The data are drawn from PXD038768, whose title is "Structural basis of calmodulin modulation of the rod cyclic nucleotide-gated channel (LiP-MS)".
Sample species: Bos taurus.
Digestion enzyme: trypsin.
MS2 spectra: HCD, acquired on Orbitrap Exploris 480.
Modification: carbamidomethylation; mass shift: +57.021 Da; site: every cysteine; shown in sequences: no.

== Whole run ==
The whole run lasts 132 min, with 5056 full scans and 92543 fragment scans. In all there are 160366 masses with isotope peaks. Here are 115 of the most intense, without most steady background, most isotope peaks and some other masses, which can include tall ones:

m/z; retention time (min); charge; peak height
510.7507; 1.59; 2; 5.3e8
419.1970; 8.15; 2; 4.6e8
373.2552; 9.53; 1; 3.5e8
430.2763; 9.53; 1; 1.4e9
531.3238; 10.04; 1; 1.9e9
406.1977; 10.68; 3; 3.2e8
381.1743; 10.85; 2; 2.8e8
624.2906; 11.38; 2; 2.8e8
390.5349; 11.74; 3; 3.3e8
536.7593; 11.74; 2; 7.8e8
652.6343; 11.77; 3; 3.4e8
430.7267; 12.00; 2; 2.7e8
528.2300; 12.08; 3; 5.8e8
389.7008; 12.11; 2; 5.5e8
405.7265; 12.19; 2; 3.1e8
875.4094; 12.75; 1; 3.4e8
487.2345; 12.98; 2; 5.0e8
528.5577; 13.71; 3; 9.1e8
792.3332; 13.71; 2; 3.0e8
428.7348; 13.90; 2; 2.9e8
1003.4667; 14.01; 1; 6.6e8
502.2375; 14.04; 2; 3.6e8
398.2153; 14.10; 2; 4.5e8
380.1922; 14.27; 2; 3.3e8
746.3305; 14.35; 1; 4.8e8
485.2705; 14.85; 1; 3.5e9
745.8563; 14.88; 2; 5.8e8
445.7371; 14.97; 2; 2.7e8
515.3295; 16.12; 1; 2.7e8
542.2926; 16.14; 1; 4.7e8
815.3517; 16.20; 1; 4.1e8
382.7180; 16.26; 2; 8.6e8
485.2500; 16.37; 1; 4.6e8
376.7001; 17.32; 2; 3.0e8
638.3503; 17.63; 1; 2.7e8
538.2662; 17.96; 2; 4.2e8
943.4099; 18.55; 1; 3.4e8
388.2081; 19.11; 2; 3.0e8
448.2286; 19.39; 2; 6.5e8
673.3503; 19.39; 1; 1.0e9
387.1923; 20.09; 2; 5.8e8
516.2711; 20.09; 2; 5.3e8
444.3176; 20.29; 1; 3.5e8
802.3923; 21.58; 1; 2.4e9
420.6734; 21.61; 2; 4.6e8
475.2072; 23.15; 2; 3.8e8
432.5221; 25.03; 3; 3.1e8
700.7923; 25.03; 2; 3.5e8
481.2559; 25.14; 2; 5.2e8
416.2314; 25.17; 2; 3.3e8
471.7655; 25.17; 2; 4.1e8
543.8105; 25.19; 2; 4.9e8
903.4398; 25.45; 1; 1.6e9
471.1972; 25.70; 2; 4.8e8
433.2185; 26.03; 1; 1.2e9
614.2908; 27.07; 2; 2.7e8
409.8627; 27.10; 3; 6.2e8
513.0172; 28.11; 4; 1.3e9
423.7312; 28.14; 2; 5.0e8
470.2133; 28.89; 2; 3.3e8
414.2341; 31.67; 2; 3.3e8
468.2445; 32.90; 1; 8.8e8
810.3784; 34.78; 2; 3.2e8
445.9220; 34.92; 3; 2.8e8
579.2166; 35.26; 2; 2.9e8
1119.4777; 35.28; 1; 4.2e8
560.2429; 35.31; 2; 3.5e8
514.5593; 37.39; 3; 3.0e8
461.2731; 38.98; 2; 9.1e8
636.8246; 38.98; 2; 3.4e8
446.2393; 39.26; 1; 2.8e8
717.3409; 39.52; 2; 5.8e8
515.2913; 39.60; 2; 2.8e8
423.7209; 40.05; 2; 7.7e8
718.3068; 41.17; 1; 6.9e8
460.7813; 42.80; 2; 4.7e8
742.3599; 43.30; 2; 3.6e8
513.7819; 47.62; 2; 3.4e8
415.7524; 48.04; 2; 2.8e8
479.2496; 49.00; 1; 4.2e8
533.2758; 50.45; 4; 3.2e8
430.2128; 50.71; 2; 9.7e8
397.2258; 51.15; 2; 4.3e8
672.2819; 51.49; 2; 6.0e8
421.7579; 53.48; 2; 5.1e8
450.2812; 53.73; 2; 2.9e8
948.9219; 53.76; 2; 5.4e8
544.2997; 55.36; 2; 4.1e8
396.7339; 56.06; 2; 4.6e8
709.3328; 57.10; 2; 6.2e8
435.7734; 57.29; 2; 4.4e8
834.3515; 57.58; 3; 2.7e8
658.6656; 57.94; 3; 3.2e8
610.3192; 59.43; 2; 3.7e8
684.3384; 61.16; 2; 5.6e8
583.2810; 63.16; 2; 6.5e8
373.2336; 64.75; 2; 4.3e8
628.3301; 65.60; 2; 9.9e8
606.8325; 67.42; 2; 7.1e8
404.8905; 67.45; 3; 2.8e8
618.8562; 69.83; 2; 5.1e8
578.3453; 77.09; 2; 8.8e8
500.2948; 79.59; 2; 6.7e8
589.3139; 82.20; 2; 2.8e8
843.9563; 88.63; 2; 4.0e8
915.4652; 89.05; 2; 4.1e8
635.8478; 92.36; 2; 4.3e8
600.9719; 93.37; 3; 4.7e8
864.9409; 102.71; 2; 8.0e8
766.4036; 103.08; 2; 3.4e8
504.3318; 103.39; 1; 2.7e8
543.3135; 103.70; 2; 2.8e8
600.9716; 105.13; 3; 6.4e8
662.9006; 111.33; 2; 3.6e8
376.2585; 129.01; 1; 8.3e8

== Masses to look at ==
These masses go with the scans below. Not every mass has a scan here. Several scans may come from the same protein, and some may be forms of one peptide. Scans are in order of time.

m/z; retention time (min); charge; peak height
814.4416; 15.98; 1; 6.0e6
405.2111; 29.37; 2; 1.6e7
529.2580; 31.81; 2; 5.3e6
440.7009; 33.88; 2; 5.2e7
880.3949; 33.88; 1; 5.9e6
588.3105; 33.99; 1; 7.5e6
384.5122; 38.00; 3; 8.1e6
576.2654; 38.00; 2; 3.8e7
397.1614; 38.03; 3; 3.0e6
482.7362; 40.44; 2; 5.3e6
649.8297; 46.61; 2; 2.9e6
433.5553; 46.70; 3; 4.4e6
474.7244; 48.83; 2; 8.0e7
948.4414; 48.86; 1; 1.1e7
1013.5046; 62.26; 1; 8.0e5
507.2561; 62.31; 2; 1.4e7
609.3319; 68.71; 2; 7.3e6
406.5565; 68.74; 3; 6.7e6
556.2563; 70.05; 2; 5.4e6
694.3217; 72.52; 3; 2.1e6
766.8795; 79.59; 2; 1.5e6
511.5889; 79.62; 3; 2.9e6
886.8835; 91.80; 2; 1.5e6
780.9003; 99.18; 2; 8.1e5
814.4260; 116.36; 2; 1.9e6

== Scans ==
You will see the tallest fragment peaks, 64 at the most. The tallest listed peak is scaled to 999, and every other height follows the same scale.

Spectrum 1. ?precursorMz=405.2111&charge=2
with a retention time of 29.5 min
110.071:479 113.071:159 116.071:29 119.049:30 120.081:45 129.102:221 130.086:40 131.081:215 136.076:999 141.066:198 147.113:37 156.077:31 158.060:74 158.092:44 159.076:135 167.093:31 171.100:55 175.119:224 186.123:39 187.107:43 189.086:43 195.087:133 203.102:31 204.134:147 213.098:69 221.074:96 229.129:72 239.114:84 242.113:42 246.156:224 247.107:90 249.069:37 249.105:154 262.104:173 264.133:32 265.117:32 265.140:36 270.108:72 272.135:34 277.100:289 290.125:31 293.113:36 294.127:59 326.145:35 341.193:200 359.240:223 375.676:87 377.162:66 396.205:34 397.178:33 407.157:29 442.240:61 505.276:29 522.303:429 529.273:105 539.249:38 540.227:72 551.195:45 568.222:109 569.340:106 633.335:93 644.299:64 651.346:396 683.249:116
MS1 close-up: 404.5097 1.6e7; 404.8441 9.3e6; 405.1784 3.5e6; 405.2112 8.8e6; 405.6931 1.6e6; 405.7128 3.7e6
Ions assigned:
  175.119 y1
  246.156 y2
  359.240 y3
  522.303 y4
  651.346 y5
  159.076 b2
  158.092 y1-NH3
  229.129 y2-NH3
  505.276 y4-NH3
  633.335 y5-H2O
  141.066 b2-H2O
  270.108 b3-H2O
  131.081 a2
  396.205 parent-H2O^2
  265.117 internal EY-CO
  293.113 internal EY
  136.076 imm. Y
First choice: GTEYLAR
Confidence in the match: near certain, 99%

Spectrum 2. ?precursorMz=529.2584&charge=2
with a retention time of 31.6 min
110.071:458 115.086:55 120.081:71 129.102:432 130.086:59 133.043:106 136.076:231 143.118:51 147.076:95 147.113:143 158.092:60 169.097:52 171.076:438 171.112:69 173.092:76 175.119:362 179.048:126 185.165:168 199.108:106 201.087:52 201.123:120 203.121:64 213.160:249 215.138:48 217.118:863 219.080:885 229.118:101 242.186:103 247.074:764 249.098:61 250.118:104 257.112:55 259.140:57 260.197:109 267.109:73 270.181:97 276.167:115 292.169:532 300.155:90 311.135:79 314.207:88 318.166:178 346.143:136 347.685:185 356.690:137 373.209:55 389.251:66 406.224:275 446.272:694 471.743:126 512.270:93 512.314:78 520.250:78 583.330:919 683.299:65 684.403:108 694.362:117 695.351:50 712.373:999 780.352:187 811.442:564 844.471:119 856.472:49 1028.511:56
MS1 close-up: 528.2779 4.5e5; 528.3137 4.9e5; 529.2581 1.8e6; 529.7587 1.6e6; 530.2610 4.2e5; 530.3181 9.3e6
Ions assigned:
  175.119 y1
  276.167 y2
  389.251 y3
  446.272 y4
  583.330 y5
  292.169 y5^2
  712.373 y6
  356.690 y6^2
  811.442 y7
  406.224 y7^2
  471.743 y8^2
  247.074 b2
  346.143 b3
  158.092 y1-NH3
  259.140 y2-NH3
  694.362 y6-H2O
  695.351 y6-NH3
  347.685 y6-H2O^2
  219.080 a2
  520.250 parent-H2O^2
  143.118 internal GI-CO
  171.112 internal GI
  201.123 internal VE-CO
  215.138 internal IT
  229.118 internal VE
  249.098 internal EH-H2O
  267.109 internal EH
  110.071 imm. H
First choice: DMVEHGITR
Confidence in the match: near certain, 99%

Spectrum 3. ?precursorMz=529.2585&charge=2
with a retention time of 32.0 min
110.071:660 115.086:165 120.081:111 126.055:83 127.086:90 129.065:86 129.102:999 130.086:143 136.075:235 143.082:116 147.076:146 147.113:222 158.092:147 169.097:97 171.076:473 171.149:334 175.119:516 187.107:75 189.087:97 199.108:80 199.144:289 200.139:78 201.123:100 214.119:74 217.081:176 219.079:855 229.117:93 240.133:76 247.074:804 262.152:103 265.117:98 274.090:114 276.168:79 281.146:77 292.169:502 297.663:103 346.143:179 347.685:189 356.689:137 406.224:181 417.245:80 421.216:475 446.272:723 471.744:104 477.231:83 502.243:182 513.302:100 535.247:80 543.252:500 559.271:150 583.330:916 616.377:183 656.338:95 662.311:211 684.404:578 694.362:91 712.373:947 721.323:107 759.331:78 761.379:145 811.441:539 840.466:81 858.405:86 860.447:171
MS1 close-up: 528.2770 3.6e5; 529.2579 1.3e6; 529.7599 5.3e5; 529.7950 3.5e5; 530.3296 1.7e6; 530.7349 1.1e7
Same precursor as scan 2 and at about the same time. Shared peaks include scan 2's y4, y5, y5^2, y6, y6^2, y7, y7^2 and y8^2.
Ions assigned:
  175.119 y1
  276.168 y2
  446.272 y4
  583.330 y5
  292.169 y5^2
  712.373 y6
  356.689 y6^2
  811.441 y7
  406.224 y7^2
  471.744 y8^2
  247.074 b2
  346.143 b3
  158.092 y1-NH3
  694.362 y6-H2O
  347.685 y6-H2O^2
  219.079 a2
  201.123 internal VE-CO
  229.117 internal VE
  110.071 imm. H
First choice: DMVEHGITR
Confidence in the match: near certain, 99%

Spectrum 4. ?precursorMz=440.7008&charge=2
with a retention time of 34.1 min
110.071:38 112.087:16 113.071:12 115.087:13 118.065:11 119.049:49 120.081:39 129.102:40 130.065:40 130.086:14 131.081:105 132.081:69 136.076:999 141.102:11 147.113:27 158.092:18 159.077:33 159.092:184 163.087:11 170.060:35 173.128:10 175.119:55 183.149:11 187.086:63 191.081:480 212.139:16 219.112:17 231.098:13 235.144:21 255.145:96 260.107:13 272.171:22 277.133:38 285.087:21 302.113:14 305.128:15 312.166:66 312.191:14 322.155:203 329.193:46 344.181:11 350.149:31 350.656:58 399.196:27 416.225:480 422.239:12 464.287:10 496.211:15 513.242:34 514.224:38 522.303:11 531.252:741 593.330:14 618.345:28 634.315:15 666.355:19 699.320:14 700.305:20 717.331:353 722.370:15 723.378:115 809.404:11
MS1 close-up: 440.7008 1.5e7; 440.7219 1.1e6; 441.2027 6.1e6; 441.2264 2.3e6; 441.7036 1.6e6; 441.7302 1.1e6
Ions assigned:
  175.119 y1
  272.171 y2
  329.193 y3
  416.225 y4
  531.252 y5
  717.331 y6
  350.149 b2
  158.092 y1-NH3
  255.145 y2-NH3
  312.166 y3-NH3
  399.196 y4-NH3
  513.242 y5-H2O
  514.224 y5-NH3
  699.320 y6-H2O
  700.305 y6-NH3
  350.656 y6-NH3^2
  322.155 a2
  302.113 internal WD
  112.087 imm. R-NH3
  136.076 imm. Y
  159.092 imm. W
First choice: YWDSGPR
Confidence in the match: near certain, 99%

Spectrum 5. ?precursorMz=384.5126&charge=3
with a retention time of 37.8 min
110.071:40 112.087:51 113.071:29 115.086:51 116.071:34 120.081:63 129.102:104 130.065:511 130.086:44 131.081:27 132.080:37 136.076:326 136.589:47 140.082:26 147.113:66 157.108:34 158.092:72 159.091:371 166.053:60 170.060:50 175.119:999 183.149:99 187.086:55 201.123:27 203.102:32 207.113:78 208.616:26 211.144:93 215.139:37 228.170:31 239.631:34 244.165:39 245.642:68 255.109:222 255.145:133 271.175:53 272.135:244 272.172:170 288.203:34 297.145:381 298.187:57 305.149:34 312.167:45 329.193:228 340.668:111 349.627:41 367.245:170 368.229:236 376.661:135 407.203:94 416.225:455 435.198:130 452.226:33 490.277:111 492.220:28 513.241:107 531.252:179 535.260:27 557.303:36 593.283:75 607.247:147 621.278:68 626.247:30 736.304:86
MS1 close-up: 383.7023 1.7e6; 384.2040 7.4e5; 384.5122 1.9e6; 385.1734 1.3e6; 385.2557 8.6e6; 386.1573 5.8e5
Compared with scan 4, this peptide measures about 271.13 Da heavier. Recurring here: scan 4's y1, y2, y3, y4 and y5. Moved by the same mass: that scan's b2 to 621.278 (b4 here).
Ions assigned:
  175.119 y1
  272.172 y2
  136.589 y2^2
  329.193 y3
  416.225 y4
  208.616 y4^2
  531.252 y5
  272.135 b2
  435.198 b3
  621.278 b4
  736.304 b5
  157.108 y1-H2O
  158.092 y1-NH3
  255.145 y2-NH3
  312.167 y3-NH3
  513.241 y5-H2O
  255.109 b2-NH3
  407.203 a3
  593.283 a4
  112.087 imm. R-NH3
  136.076 imm. Y
  159.091 imm. W
First choice: DRYWDSGPR
Confidence in the match: near certain, 99%

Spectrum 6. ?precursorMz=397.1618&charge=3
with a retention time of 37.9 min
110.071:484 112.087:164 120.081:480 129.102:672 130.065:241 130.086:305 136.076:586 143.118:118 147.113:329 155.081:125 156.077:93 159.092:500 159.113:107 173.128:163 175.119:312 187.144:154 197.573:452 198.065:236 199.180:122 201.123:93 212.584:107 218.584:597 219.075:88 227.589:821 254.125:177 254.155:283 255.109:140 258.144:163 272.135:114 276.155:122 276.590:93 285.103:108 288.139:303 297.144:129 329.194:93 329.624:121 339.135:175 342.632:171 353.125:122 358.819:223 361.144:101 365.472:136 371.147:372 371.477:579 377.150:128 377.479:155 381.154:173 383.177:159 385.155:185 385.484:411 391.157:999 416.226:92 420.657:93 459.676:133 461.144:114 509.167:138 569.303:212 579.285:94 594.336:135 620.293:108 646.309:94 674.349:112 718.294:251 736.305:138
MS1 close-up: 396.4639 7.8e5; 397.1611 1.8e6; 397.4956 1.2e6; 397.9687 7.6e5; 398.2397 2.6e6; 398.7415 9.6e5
Ions assigned:
  175.119 y1
  329.194 y3
  416.226 y4
  285.103 y5^2
  459.676 y7^2
  358.819 y8^3
  272.135 b2
  276.590 y5-NH3^2
  254.125 b2-H2O
  255.109 b2-NH3
  391.157 parent-H2O^3
  112.087 imm. R-NH3
  136.076 imm. Y
  159.092 imm. W
First choice: DRYWDSGPR, carrying a calcium ion in place of two protons (+37.947 Da) at an undetermined site
Confidence in the match: toss-up, 50%

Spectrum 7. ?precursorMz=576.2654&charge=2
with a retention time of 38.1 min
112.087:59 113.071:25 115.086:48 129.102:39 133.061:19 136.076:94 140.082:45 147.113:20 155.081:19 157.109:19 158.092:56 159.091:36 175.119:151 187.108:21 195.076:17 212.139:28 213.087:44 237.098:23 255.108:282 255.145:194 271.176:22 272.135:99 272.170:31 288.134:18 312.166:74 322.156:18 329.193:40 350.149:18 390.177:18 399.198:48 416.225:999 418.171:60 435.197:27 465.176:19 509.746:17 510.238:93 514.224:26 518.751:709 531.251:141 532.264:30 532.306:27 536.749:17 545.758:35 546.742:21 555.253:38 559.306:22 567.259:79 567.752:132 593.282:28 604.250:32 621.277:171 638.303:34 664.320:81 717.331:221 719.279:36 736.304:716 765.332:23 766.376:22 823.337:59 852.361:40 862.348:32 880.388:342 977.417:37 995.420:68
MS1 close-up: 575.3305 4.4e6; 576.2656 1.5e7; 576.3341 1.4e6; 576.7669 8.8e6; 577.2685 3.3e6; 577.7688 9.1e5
Same neutral mass as scan 5, at another charge and at about the same time. Shared peaks include scan 5's b3, b4, b5, y1, y2, y3, y4 and y5.
Ions assigned:
  175.119 y1
  272.170 y2
  329.193 y3
  416.225 y4
  531.251 y5
  717.331 y6
  880.388 y7
  518.751 y8^2
  272.135 b2
  435.197 b3
  621.277 b4
  736.304 b5
  823.337 b6
  977.417 b8
  157.109 y1-H2O
  158.092 y1-NH3
  255.145 y2-NH3
  312.166 y3-NH3
  399.198 y4-NH3
  514.224 y5-NH3
  509.746 y8-H2O^2
  510.238 y8-NH3^2
  255.108 b2-NH3
  418.171 b3-NH3
  604.250 b4-NH3
  719.279 b5-NH3
  862.348 b7-H2O
  593.282 a4
  567.259 parent-H2O^2
  567.752 parent-NH3^2
  155.081 internal GP
  322.156 internal YW-CO
  350.149 internal YW
  465.176 internal YWD
  112.087 imm. R-NH3
  136.076 imm. Y
  159.091 imm. W
First choice: DRYWDSGPR
Confidence in the match: near certain, 99%

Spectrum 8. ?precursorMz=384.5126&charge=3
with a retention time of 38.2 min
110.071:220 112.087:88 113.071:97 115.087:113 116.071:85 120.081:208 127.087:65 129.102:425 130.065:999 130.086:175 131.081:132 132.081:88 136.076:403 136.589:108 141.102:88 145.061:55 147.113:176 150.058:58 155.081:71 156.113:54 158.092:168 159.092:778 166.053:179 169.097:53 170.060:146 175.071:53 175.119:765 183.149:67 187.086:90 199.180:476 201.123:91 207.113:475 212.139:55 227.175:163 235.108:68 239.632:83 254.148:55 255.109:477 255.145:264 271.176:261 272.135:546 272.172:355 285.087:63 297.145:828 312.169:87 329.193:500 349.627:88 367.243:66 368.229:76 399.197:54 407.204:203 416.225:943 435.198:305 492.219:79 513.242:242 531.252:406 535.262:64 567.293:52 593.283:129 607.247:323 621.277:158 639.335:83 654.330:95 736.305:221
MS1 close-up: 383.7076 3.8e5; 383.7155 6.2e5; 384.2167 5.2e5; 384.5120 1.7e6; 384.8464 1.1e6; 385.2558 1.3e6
Same precursor as scan 5 and at about the same time. Shared peaks include scan 5's b4, b5, y1, y2, y2^2, y3, y4 and y5.
Ions assigned:
  175.119 y1
  272.172 y2
  136.589 y2^2
  329.193 y3
  416.225 y4
  531.252 y5
  272.135 b2
  435.198 b3
  621.277 b4
  736.305 b5
  158.092 y1-NH3
  255.145 y2-NH3
  312.169 y3-NH3
  399.197 y4-NH3
  513.242 y5-H2O
  255.109 b2-NH3
  407.204 a3
  593.283 a4
  127.087 internal GP-CO
  145.061 internal SG
  155.081 internal GP
  112.087 imm. R-NH3
  136.076 imm. Y
  159.092 imm. W
First choice: DRYWDSGPR
Confidence in the match: near certain, 99%

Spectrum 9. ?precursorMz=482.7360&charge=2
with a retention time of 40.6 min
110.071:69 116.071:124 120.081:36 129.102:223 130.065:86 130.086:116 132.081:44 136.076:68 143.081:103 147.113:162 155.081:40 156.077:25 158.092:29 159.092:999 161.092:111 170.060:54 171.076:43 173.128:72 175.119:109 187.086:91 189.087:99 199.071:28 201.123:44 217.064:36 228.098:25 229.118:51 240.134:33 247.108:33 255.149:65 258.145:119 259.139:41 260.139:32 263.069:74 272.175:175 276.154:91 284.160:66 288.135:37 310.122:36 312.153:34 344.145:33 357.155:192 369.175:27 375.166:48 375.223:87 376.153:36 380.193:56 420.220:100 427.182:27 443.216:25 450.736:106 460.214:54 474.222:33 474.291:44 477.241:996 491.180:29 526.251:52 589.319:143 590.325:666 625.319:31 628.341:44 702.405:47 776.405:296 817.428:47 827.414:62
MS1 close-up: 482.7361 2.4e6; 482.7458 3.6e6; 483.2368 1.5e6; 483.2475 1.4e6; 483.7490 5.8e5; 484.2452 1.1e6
Ions assigned:
  147.113 y1
  276.154 y2
  375.223 y3
  474.291 y4
  589.319 y5
  702.405 y6
  817.428 y7
  263.069 b2
  376.153 b3
  491.180 b4
  129.102 y1-H2O
  130.086 y1-NH3
  258.145 y2-H2O
  199.071 b2-CH4SO
  312.153 b3-CH4SO
  427.182 b4-CH4SO
  526.251 b5-CH4SO
  625.319 b6-CH4SO
  450.736 parent-CH4SO^2
  474.222 parent-NH3^2
First choice: M[Oxidation]DIDVVEK
Confidence in the match: very likely, 90%

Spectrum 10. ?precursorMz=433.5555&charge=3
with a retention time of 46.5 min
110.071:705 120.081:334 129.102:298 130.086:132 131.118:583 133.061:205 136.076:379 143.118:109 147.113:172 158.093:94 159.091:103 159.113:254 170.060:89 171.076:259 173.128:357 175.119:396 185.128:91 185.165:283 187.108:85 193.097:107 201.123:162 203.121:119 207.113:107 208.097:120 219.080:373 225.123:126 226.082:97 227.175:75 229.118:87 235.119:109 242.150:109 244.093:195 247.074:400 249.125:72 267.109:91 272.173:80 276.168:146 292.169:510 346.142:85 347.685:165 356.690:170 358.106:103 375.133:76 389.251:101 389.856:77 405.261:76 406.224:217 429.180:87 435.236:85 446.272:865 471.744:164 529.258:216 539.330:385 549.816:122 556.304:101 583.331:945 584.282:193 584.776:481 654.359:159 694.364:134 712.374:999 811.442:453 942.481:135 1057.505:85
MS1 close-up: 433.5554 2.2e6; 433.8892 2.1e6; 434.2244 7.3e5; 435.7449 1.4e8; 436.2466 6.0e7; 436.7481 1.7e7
Compared with scan 3, the neutral mass is about 241.14 Da heavier. The peaks in common include scan 3's y4, y5, y5^2, y6, y6^2, y7, y7^2 and y8^2.
Ions assigned:
  175.119 y1
  276.168 y2
  389.251 y3
  446.272 y4
  583.331 y5
  292.169 y5^2
  712.374 y6
  356.690 y6^2
  811.442 y7
  406.224 y7^2
  942.481 y8
  471.744 y8^2
  1057.505 y9
  529.258 y9^2
  242.150 b2
  158.093 y1-NH3
  694.364 y6-H2O
  347.685 y6-H2O^2
  584.282 y10-H2O^2
  584.776 y10-NH3^2
  225.123 b2-NH3
  201.123 internal VE-CO
  219.080 internal DM-CO
  229.118 internal VE
  244.093 internal QD
  247.074 internal DM
  267.109 internal EH
  346.142 internal DMV
  375.133 internal QDM
  110.071 imm. H
First choice: LQDMVEHGITR
Confidence in the match: near certain, 99%

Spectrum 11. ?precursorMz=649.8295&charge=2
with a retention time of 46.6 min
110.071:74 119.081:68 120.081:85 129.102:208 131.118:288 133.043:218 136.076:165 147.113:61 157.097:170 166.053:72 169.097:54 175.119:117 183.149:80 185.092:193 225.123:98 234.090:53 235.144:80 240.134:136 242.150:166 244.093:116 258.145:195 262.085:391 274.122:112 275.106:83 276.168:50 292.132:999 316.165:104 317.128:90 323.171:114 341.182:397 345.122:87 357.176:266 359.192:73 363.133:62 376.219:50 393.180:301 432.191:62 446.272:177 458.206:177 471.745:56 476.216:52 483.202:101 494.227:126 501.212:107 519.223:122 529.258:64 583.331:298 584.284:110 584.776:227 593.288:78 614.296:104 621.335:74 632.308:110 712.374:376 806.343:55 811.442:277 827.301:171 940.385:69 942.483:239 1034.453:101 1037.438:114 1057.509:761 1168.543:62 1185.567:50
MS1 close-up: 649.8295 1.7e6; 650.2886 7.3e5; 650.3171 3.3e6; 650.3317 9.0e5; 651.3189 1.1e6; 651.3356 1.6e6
Same neutral mass as scan 10, in a different charge state and at about the same time. Recurring here: that scan's y4, y5, y6, y7, y8, y8^2, y9 and y9^2.
Ions assigned:
  175.119 y1
  276.168 y2
  446.272 y4
  583.331 y5
  712.374 y6
  811.442 y7
  942.483 y8
  471.745 y8^2
  1057.509 y9
  529.258 y9^2
  1185.567 y10
  593.288 y10^2
  242.150 b2
  357.176 b3
  1168.543 y10-NH3
  584.284 y10-H2O^2
  584.776 y10-NH3^2
  225.123 b2-NH3
  110.071 imm. H
First choice: LQDMVEHGITR
Confidence in the match: near certain, 99%

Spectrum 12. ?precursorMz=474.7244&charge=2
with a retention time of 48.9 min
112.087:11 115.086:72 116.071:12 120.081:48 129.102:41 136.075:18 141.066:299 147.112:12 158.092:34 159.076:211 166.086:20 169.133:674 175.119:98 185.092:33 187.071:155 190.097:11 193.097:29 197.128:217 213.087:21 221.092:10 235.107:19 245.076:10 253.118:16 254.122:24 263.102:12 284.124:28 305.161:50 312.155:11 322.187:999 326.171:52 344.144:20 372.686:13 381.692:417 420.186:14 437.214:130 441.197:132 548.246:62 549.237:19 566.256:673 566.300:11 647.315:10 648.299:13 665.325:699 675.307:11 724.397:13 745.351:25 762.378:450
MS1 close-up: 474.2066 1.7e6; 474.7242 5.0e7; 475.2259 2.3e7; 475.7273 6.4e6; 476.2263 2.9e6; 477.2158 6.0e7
Ions assigned:
  175.119 y1
  322.187 y2
  437.214 y3
  566.256 y4
  665.325 y5
  762.378 y6
  381.692 y6^2
  187.071 b2
  284.124 b3
  158.092 y1-NH3
  305.161 y2-NH3
  420.186 y3-NH3
  548.246 y4-H2O
  647.315 y5-H2O
  648.299 y5-NH3
  745.351 y6-NH3
  372.686 y6-H2O^2
  159.076 a2
  169.133 internal PV-CO
  185.092 internal DP-CO
  197.128 internal PV
  213.087 internal DP
  235.107 internal DF-CO
  245.076 internal ED
  263.102 internal DF
  312.155 internal DPV
  326.171 internal PVE
  344.144 internal VED
  441.197 internal DPVE
  112.087 imm. R-NH3
  120.081 imm. F
First choice: ADPVEDFR
Confidence in the match: near certain, 99%

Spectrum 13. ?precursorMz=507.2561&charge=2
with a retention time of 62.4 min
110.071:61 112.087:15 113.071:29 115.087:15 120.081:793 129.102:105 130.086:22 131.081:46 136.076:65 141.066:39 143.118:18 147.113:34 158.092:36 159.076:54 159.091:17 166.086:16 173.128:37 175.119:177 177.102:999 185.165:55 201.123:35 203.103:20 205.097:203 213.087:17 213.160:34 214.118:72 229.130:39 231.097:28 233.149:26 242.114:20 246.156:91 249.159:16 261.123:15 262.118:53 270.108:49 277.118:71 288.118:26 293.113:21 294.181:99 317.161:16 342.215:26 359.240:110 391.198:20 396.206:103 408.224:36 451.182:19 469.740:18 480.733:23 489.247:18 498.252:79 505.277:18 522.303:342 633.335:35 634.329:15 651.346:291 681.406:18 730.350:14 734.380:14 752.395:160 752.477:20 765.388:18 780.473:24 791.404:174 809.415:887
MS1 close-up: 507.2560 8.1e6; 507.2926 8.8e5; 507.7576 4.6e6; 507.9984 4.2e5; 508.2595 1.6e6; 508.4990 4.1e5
Compared with scan 1, this peptide measures about 204.09 Da heavier. Recurring here: scan 1's y1, y2, y3, y4 and y5.
Ions assigned:
  175.119 y1
  246.156 y2
  359.240 y3
  522.303 y4
  651.346 y5
  752.395 y6
  809.415 y7
  205.097 b2
  262.118 b3
  158.092 y1-NH3
  229.130 y2-NH3
  342.215 y3-NH3
  505.277 y4-NH3
  633.335 y5-H2O
  734.380 y6-H2O
  791.404 y7-H2O
  396.206 y7-H2O^2
  469.740 y8-H2O^2
  177.102 a2
  498.252 parent-H2O^2
  131.081 internal GT-CO
  141.066 internal GT-H2O
  159.076 internal GT
  203.103 internal TE-CO
  213.087 internal TE-H2O
  231.097 internal TE
  270.108 internal GTE-H2O
  288.118 internal GTE
  293.113 internal EY
  451.182 internal GTEY
  112.087 imm. R-NH3
  120.081 imm. F
  136.076 imm. Y
First choice: GFGTEYLAR
Confidence in the match: near certain, 99%

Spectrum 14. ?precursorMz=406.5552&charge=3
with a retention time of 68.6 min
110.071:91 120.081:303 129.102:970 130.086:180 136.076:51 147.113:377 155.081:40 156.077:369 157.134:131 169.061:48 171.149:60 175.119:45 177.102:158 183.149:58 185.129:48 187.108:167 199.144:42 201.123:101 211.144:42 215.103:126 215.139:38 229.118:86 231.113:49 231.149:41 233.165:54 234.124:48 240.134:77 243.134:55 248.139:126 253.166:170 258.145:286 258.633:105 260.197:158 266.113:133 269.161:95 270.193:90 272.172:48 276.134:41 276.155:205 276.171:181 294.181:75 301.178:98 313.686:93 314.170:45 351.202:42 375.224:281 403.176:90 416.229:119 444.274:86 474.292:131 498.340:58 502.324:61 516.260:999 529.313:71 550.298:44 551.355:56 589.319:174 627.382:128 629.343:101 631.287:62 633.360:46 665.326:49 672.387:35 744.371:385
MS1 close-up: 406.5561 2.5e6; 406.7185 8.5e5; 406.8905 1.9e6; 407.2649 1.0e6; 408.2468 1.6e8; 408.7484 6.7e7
Compared with scan 9, this peptide measures about 253.19 Da heavier. The peaks in common include that scan's y1, y2, y3, y4 and y5. Shifted by that mass: that scan's b2 to 516.260 (b4 here), b3 to 629.343 (b5 here), b4 to 744.371 (b6 here).
Ions assigned:
  147.113 y1
  276.155 y2
  375.224 y3
  474.292 y4
  589.319 y5
  270.193 b2
  516.260 b4
  258.633 b4^2
  629.343 b5
  744.371 b6
  129.102 y1-H2O
  130.086 y1-NH3
  258.145 y2-H2O
  253.166 b2-NH3
  171.149 internal VV-CO
  187.108 internal DV-CO
  199.144 internal VV
  201.123 internal DI-CO
  215.103 internal DV
  229.118 internal DI
  314.170 internal DVV
  403.176 internal RMD
First choice: IRMDIDVVEK
Confidence in the match: near certain, 99%

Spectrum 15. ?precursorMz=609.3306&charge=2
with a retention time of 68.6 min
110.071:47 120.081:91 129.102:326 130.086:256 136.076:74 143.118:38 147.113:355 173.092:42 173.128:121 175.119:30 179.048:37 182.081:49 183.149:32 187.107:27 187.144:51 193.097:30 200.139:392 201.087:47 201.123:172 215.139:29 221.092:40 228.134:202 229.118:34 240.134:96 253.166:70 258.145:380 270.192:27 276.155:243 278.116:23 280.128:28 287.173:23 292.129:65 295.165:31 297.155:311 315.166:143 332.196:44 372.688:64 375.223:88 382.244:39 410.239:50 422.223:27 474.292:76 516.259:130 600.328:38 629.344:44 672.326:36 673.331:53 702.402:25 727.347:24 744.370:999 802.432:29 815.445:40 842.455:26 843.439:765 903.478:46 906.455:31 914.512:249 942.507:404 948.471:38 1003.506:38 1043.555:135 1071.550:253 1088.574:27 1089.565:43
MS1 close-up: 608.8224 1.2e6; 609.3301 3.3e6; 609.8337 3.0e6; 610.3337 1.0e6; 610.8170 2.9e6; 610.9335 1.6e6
Same neutral mass as scan 14, at another charge and at about the same time. Shared peaks include that scan's b2, b4, b5, b6, y1, y2, y3 and y4.
Ions assigned:
  147.113 y1
  276.155 y2
  375.223 y3
  474.292 y4
  295.165 y5^2
  702.402 y6
  948.471 y8
  270.192 b2
  516.259 b4
  629.344 b5
  744.370 b6
  372.688 b6^2
  843.439 b7
  422.223 b7^2
  942.507 b8
  1071.550 b9
  129.102 y1-H2O
  130.086 y1-NH3
  258.145 y2-H2O
  253.166 b2-NH3
  727.347 b6-NH3
  815.445 a7
  914.512 a8
  1043.555 a9
  600.328 parent-H2O^2
  201.123 internal DI-CO
  229.118 internal DI
First choice: IRMDIDVVEK
Confidence in the match: near certain, 99%

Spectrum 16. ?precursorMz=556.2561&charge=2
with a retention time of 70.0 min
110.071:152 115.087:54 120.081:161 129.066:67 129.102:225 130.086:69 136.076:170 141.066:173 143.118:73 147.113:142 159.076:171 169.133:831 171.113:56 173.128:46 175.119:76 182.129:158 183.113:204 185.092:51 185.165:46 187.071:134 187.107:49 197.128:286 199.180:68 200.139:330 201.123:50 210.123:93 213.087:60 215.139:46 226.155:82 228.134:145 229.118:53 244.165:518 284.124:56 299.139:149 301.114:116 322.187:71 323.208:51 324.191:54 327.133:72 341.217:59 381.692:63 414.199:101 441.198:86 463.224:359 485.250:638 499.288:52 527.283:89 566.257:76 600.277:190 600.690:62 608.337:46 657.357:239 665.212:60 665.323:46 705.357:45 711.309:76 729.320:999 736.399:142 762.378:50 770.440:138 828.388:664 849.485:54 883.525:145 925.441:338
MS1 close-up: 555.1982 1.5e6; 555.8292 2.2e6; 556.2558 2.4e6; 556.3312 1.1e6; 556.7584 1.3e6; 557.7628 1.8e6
Against scan 12, the neutral mass is about 163.06 Da heavier. Recurring here: that scan's b2 and b3. Moved by the same mass: that scan's y2 to 485.250 (y3 here), y3 to 600.277 (y4 here), y4 to 729.320 (y5 here), y5 to 828.388 (y6 here), y6 to 925.441 (y7 here).
Ions assigned:
  485.250 y3
  600.277 y4
  729.320 y5
  828.388 y6
  925.441 y7
  463.224 y7^2
  187.071 b2
  284.124 b3
  711.309 y5-H2O
  159.076 a2
  441.198 internal DPVE
  120.081 imm. F
  136.076 imm. Y
First choice: ADPVEDFRY
Confidence in the match: near certain, 99%

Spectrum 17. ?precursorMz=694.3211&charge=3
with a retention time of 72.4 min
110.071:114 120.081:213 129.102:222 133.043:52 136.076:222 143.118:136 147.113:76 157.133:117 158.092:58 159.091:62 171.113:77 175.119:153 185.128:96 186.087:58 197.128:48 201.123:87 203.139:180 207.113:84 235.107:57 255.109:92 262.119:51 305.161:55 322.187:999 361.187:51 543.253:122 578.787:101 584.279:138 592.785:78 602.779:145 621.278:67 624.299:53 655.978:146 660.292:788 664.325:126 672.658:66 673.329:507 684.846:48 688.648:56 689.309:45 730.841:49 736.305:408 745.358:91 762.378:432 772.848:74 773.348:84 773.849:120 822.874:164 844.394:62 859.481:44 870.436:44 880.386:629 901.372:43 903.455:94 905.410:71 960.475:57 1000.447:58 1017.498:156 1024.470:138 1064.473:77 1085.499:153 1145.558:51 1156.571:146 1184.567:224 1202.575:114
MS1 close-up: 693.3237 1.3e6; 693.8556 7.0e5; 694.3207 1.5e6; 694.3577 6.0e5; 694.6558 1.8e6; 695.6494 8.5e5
Compared with scan 7, the neutral mass is about 929.43 Da heavier. The peaks in common include that scan's b4, b5 and y1.
Ions assigned:
  175.119 y1
  322.187 y2
  762.378 y6
  673.329 y12^2
  730.841 y13^2
  905.410 y15^2
  655.978 y16^3
  621.278 b4
  736.305 b5
  602.779 b10^2
  660.292 b11^2
  822.874 b14^2
  880.386 b15^2
  158.092 y1-NH3
  305.161 y2-NH3
  745.358 y6-NH3
  1184.567 y10-NH3
  592.785 y10-NH3^2
  664.325 y12-H2O^2
  255.109 b2-NH3
  688.648 parent-NH3^3
  197.128 internal PV
  120.081 imm. F
  136.076 imm. Y
  159.091 imm. W
First choice: DRYWDSGPRADPVEDFR
Confidence in the match: near certain, 99%

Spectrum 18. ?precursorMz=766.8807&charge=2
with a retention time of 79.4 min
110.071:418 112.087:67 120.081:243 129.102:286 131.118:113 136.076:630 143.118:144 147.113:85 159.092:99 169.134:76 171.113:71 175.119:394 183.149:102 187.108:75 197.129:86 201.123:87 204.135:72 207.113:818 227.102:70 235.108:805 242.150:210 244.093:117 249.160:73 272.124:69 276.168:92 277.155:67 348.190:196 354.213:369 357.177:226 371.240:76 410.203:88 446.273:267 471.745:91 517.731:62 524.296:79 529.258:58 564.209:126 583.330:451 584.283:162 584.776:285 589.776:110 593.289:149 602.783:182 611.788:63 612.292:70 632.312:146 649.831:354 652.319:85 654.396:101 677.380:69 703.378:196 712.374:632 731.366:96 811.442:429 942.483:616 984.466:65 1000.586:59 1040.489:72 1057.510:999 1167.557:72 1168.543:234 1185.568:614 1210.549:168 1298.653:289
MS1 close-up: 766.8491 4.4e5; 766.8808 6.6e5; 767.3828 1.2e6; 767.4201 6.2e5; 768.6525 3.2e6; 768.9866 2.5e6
Compared with scan 10, this peptide measures about 234.10 Da heavier. Recurring here: scan 10's y4, y5, y6, y7, y8, y8^2, y9 and y9^2.
Ions assigned:
  175.119 y1
  276.168 y2
  446.273 y4
  583.330 y5
  712.374 y6
  811.442 y7
  942.483 y8
  471.745 y8^2
  1057.510 y9
  529.258 y9^2
  1185.568 y10
  593.289 y10^2
  1298.653 y11
  649.831 y11^2
  731.366 y12^2
  235.108 b2
  348.190 b3
  371.240 y3-H2O
  1040.489 y9-NH3
  1167.557 y10-H2O
  1168.543 y10-NH3
  584.283 y10-H2O^2
  584.776 y10-NH3^2
  207.113 a2
  143.118 internal GI-CO
  171.113 internal GI
  242.150 internal LQ
  244.093 internal QD
  249.160 internal YL-CO
  277.155 internal YL
  357.177 internal LQD
  110.071 imm. H
  112.087 imm. R-NH3
  136.076 imm. Y
First choice: AYLQDMVEHGITR
Confidence in the match: near certain, 99%

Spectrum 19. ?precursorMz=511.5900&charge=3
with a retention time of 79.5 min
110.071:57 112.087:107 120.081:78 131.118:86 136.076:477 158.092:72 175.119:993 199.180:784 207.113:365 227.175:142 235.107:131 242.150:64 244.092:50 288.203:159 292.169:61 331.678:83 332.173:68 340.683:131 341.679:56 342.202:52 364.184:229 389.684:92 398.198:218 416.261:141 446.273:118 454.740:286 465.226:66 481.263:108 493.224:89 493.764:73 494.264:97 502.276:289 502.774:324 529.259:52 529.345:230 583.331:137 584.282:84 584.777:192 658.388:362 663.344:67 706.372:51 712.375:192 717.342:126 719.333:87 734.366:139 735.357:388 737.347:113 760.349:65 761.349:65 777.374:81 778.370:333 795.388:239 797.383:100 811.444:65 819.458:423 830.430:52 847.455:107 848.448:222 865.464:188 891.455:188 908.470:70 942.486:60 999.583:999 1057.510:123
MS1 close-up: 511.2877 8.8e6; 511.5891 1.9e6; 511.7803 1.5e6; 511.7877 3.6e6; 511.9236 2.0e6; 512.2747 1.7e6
The same neutral mass as scan 18, at another charge and at about the same time. Shared peaks include scan 18's y1, y4, y5, y6, y7, y8, y9 and y9^2.
Ions assigned:
  175.119 y1
  446.273 y4
  583.331 y5
  292.169 y5^2
  712.375 y6
  811.444 y7
  942.486 y8
  1057.510 y9
  529.259 y9^2
  235.107 b2
  158.092 y1-NH3
  584.282 y10-H2O^2
  584.777 y10-NH3^2
  207.113 a2
  110.071 imm. H
  112.087 imm. R-NH3
  136.076 imm. Y
First choice: AYLQDMVEHGITR
Confidence in the match: near certain, 99%

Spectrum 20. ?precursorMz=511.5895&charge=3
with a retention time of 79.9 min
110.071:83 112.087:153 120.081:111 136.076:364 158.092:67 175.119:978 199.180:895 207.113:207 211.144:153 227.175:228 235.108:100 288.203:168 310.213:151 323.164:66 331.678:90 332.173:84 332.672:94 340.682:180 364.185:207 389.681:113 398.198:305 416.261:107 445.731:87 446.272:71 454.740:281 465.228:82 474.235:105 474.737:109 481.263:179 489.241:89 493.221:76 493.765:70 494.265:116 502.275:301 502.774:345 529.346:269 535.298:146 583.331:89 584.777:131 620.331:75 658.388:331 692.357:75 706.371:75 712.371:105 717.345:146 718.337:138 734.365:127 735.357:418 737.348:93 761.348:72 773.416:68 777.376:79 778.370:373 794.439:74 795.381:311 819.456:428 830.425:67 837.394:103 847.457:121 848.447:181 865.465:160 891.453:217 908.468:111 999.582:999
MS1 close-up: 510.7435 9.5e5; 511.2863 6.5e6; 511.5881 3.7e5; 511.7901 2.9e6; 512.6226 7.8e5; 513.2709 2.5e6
Same neutral mass as scan 18, in a different charge state and at about the same time. The peaks in common include that scan's b2, y1, y4, y5 and y6.
Ions assigned:
  175.119 y1
  446.272 y4
  583.331 y5
  712.371 y6
  235.108 b2
  158.092 y1-NH3
  584.777 y10-NH3^2
  207.113 a2
  110.071 imm. H
  112.087 imm. R-NH3
  136.076 imm. Y
First choice: AYLQDMVEHGITR
Confidence in the match: likely, 75%

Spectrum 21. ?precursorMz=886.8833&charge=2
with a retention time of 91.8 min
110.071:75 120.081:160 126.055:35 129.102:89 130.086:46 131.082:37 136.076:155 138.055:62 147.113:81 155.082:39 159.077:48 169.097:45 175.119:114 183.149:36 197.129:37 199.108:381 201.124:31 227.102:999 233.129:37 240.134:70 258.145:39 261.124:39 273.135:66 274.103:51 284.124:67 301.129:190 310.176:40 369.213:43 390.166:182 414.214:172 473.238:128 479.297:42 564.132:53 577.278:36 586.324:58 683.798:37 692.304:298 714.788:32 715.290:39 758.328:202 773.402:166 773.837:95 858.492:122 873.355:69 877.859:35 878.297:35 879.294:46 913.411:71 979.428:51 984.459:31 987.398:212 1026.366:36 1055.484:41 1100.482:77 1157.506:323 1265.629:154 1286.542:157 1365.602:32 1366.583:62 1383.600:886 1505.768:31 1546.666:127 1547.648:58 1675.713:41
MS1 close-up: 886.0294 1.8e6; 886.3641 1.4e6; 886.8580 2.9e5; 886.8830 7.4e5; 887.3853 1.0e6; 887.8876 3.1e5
Ions assigned:
  175.119 y1
  758.328 y5
  873.355 y6
  987.398 y7
  1100.482 y8
  1157.506 y9
  1286.542 y10
  1383.600 y11
  692.304 y11^2
  1546.666 y12
  773.837 y12^2
  1675.713 y13
  227.102 b2
  390.166 b3
  1366.583 y11-NH3
  199.108 a2
  233.129 internal YP-CO
  261.124 internal YP
  284.124 internal PEG
  120.081 imm. F
  136.076 imm. Y
First choice: PEYPEGINDCFFER
Confidence in the match: near certain, 99%

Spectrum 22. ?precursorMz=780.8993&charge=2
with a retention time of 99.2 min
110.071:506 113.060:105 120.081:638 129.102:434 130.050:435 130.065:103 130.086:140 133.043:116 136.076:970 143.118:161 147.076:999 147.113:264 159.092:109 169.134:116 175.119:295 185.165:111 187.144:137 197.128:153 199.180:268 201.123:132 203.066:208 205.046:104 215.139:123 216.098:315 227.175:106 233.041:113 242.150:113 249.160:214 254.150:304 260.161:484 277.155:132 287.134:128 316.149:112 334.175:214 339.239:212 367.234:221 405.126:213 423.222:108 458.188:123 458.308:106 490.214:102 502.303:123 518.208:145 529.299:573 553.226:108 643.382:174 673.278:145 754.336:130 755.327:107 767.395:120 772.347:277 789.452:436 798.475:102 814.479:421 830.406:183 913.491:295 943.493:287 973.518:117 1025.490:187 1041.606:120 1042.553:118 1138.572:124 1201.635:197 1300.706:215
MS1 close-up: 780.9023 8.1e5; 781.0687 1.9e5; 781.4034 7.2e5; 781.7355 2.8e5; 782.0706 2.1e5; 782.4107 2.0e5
Ions assigned:
  147.076 y1
  260.161 y2
  423.222 y3
  789.452 y7
  216.098 b2
  287.134 b3
  673.278 b6
  772.347 b7
  1025.490 b10
  1138.572 b11
  130.050 y1-NH3
  242.150 y2-H2O
  754.336 b7-H2O
  755.327 b7-NH3
  254.150 internal PVG
  334.175 internal GIY
  367.234 internal PVGI
  458.188 internal AQEE
  643.382 internal PVGIYL
  136.076 imm. Y
First choice: SQAQEEVPVGIYLQ
Confidence in the match: near certain, 99%

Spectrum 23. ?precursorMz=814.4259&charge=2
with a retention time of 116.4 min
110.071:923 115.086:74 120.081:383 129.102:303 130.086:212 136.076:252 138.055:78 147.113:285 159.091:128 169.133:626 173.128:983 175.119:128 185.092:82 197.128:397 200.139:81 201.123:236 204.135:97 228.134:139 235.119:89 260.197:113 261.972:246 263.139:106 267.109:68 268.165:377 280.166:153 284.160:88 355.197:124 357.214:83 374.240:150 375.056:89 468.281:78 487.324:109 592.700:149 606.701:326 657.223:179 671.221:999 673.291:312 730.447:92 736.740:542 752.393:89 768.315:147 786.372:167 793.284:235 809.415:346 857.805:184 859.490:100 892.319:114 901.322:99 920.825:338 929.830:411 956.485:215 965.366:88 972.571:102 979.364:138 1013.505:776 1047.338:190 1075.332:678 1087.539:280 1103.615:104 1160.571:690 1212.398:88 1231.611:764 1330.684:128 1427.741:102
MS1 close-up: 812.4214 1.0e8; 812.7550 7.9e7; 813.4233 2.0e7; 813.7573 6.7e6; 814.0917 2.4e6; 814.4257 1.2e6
Compared with scan 13, the neutral mass is about 614.34 Da heavier. The peaks in common include scan 13's y1, y6 and y7.
Ions assigned:
  175.119 y1
  752.393 y6
  809.415 y7
  956.485 y8
  1013.505 y9
  1160.571 y10
  1231.611 y11
  1330.684 y12
  1427.741 y13
  201.123 b2
  468.281 b5
  280.166 b3-H2O
  173.128 a2
  268.165 internal PVA
  284.160 internal SPV
  355.197 internal SPVA
  120.081 imm. F
  136.076 imm. Y
First choice: LSPVAFGFGTEYLAR
Confidence in the match: near certain, 99%

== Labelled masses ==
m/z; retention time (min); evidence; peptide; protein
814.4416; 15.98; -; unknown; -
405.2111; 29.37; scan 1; GTEYLAR; ABCA4
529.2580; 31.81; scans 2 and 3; DMVEHGITR; ABCA4
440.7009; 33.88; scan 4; YWDSGPR; ABCA4
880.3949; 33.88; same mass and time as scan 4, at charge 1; YWDSGPR; ABCA4
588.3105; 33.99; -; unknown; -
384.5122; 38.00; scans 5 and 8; DRYWDSGPR; ABCA4
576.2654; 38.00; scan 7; DRYWDSGPR; ABCA4
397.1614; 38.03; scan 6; DRYWDSGPR, carrying a calcium ion in place of two protons (+37.947 Da) at an undetermined site (only a guess); ABCA4, if the peptide is right
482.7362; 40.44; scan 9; M[Oxidation]DIDVVEK; ABCA4
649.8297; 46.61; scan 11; LQDMVEHGITR; ABCA4
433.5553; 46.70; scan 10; LQDMVEHGITR; ABCA4
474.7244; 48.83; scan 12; ADPVEDFR; ABCA4
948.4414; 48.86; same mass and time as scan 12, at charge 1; ADPVEDFR; ABCA4
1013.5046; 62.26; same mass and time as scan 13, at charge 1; GFGTEYLAR; ABCA4
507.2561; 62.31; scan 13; GFGTEYLAR; ABCA4
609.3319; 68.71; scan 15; IRMDIDVVEK; ABCA4
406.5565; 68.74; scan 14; IRMDIDVVEK; ABCA4
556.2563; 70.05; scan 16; ADPVEDFRY; ABCA4
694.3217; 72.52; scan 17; DRYWDSGPRADPVEDFR; ABCA4
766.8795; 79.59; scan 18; AYLQDMVEHGITR; ABCA4
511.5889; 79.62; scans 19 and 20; AYLQDMVEHGITR; ABCA4
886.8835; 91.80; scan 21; PEYPEGINDCFFER; ABCA4
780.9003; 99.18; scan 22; SQAQEEVPVGIYLQ; ABCA4
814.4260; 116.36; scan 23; LSPVAFGFGTEYLAR; ABCA4

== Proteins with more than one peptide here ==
- Scans 1, 2, 3, 4, 5, 7, 8, 9, 10, 11, 12, 13, 14, 15, 16, 17, 18, 19, 21, 22 and 23: 15 peptides of Retinal-specific phospholipid-transporting ATPase ABCA4 (ABCA4, F1MWM0). These scans cover residues 571-580, 586-603, 609-635, 797-811 and 907-920 of its 2281 residues. Scans 6 and 20 may belong here too.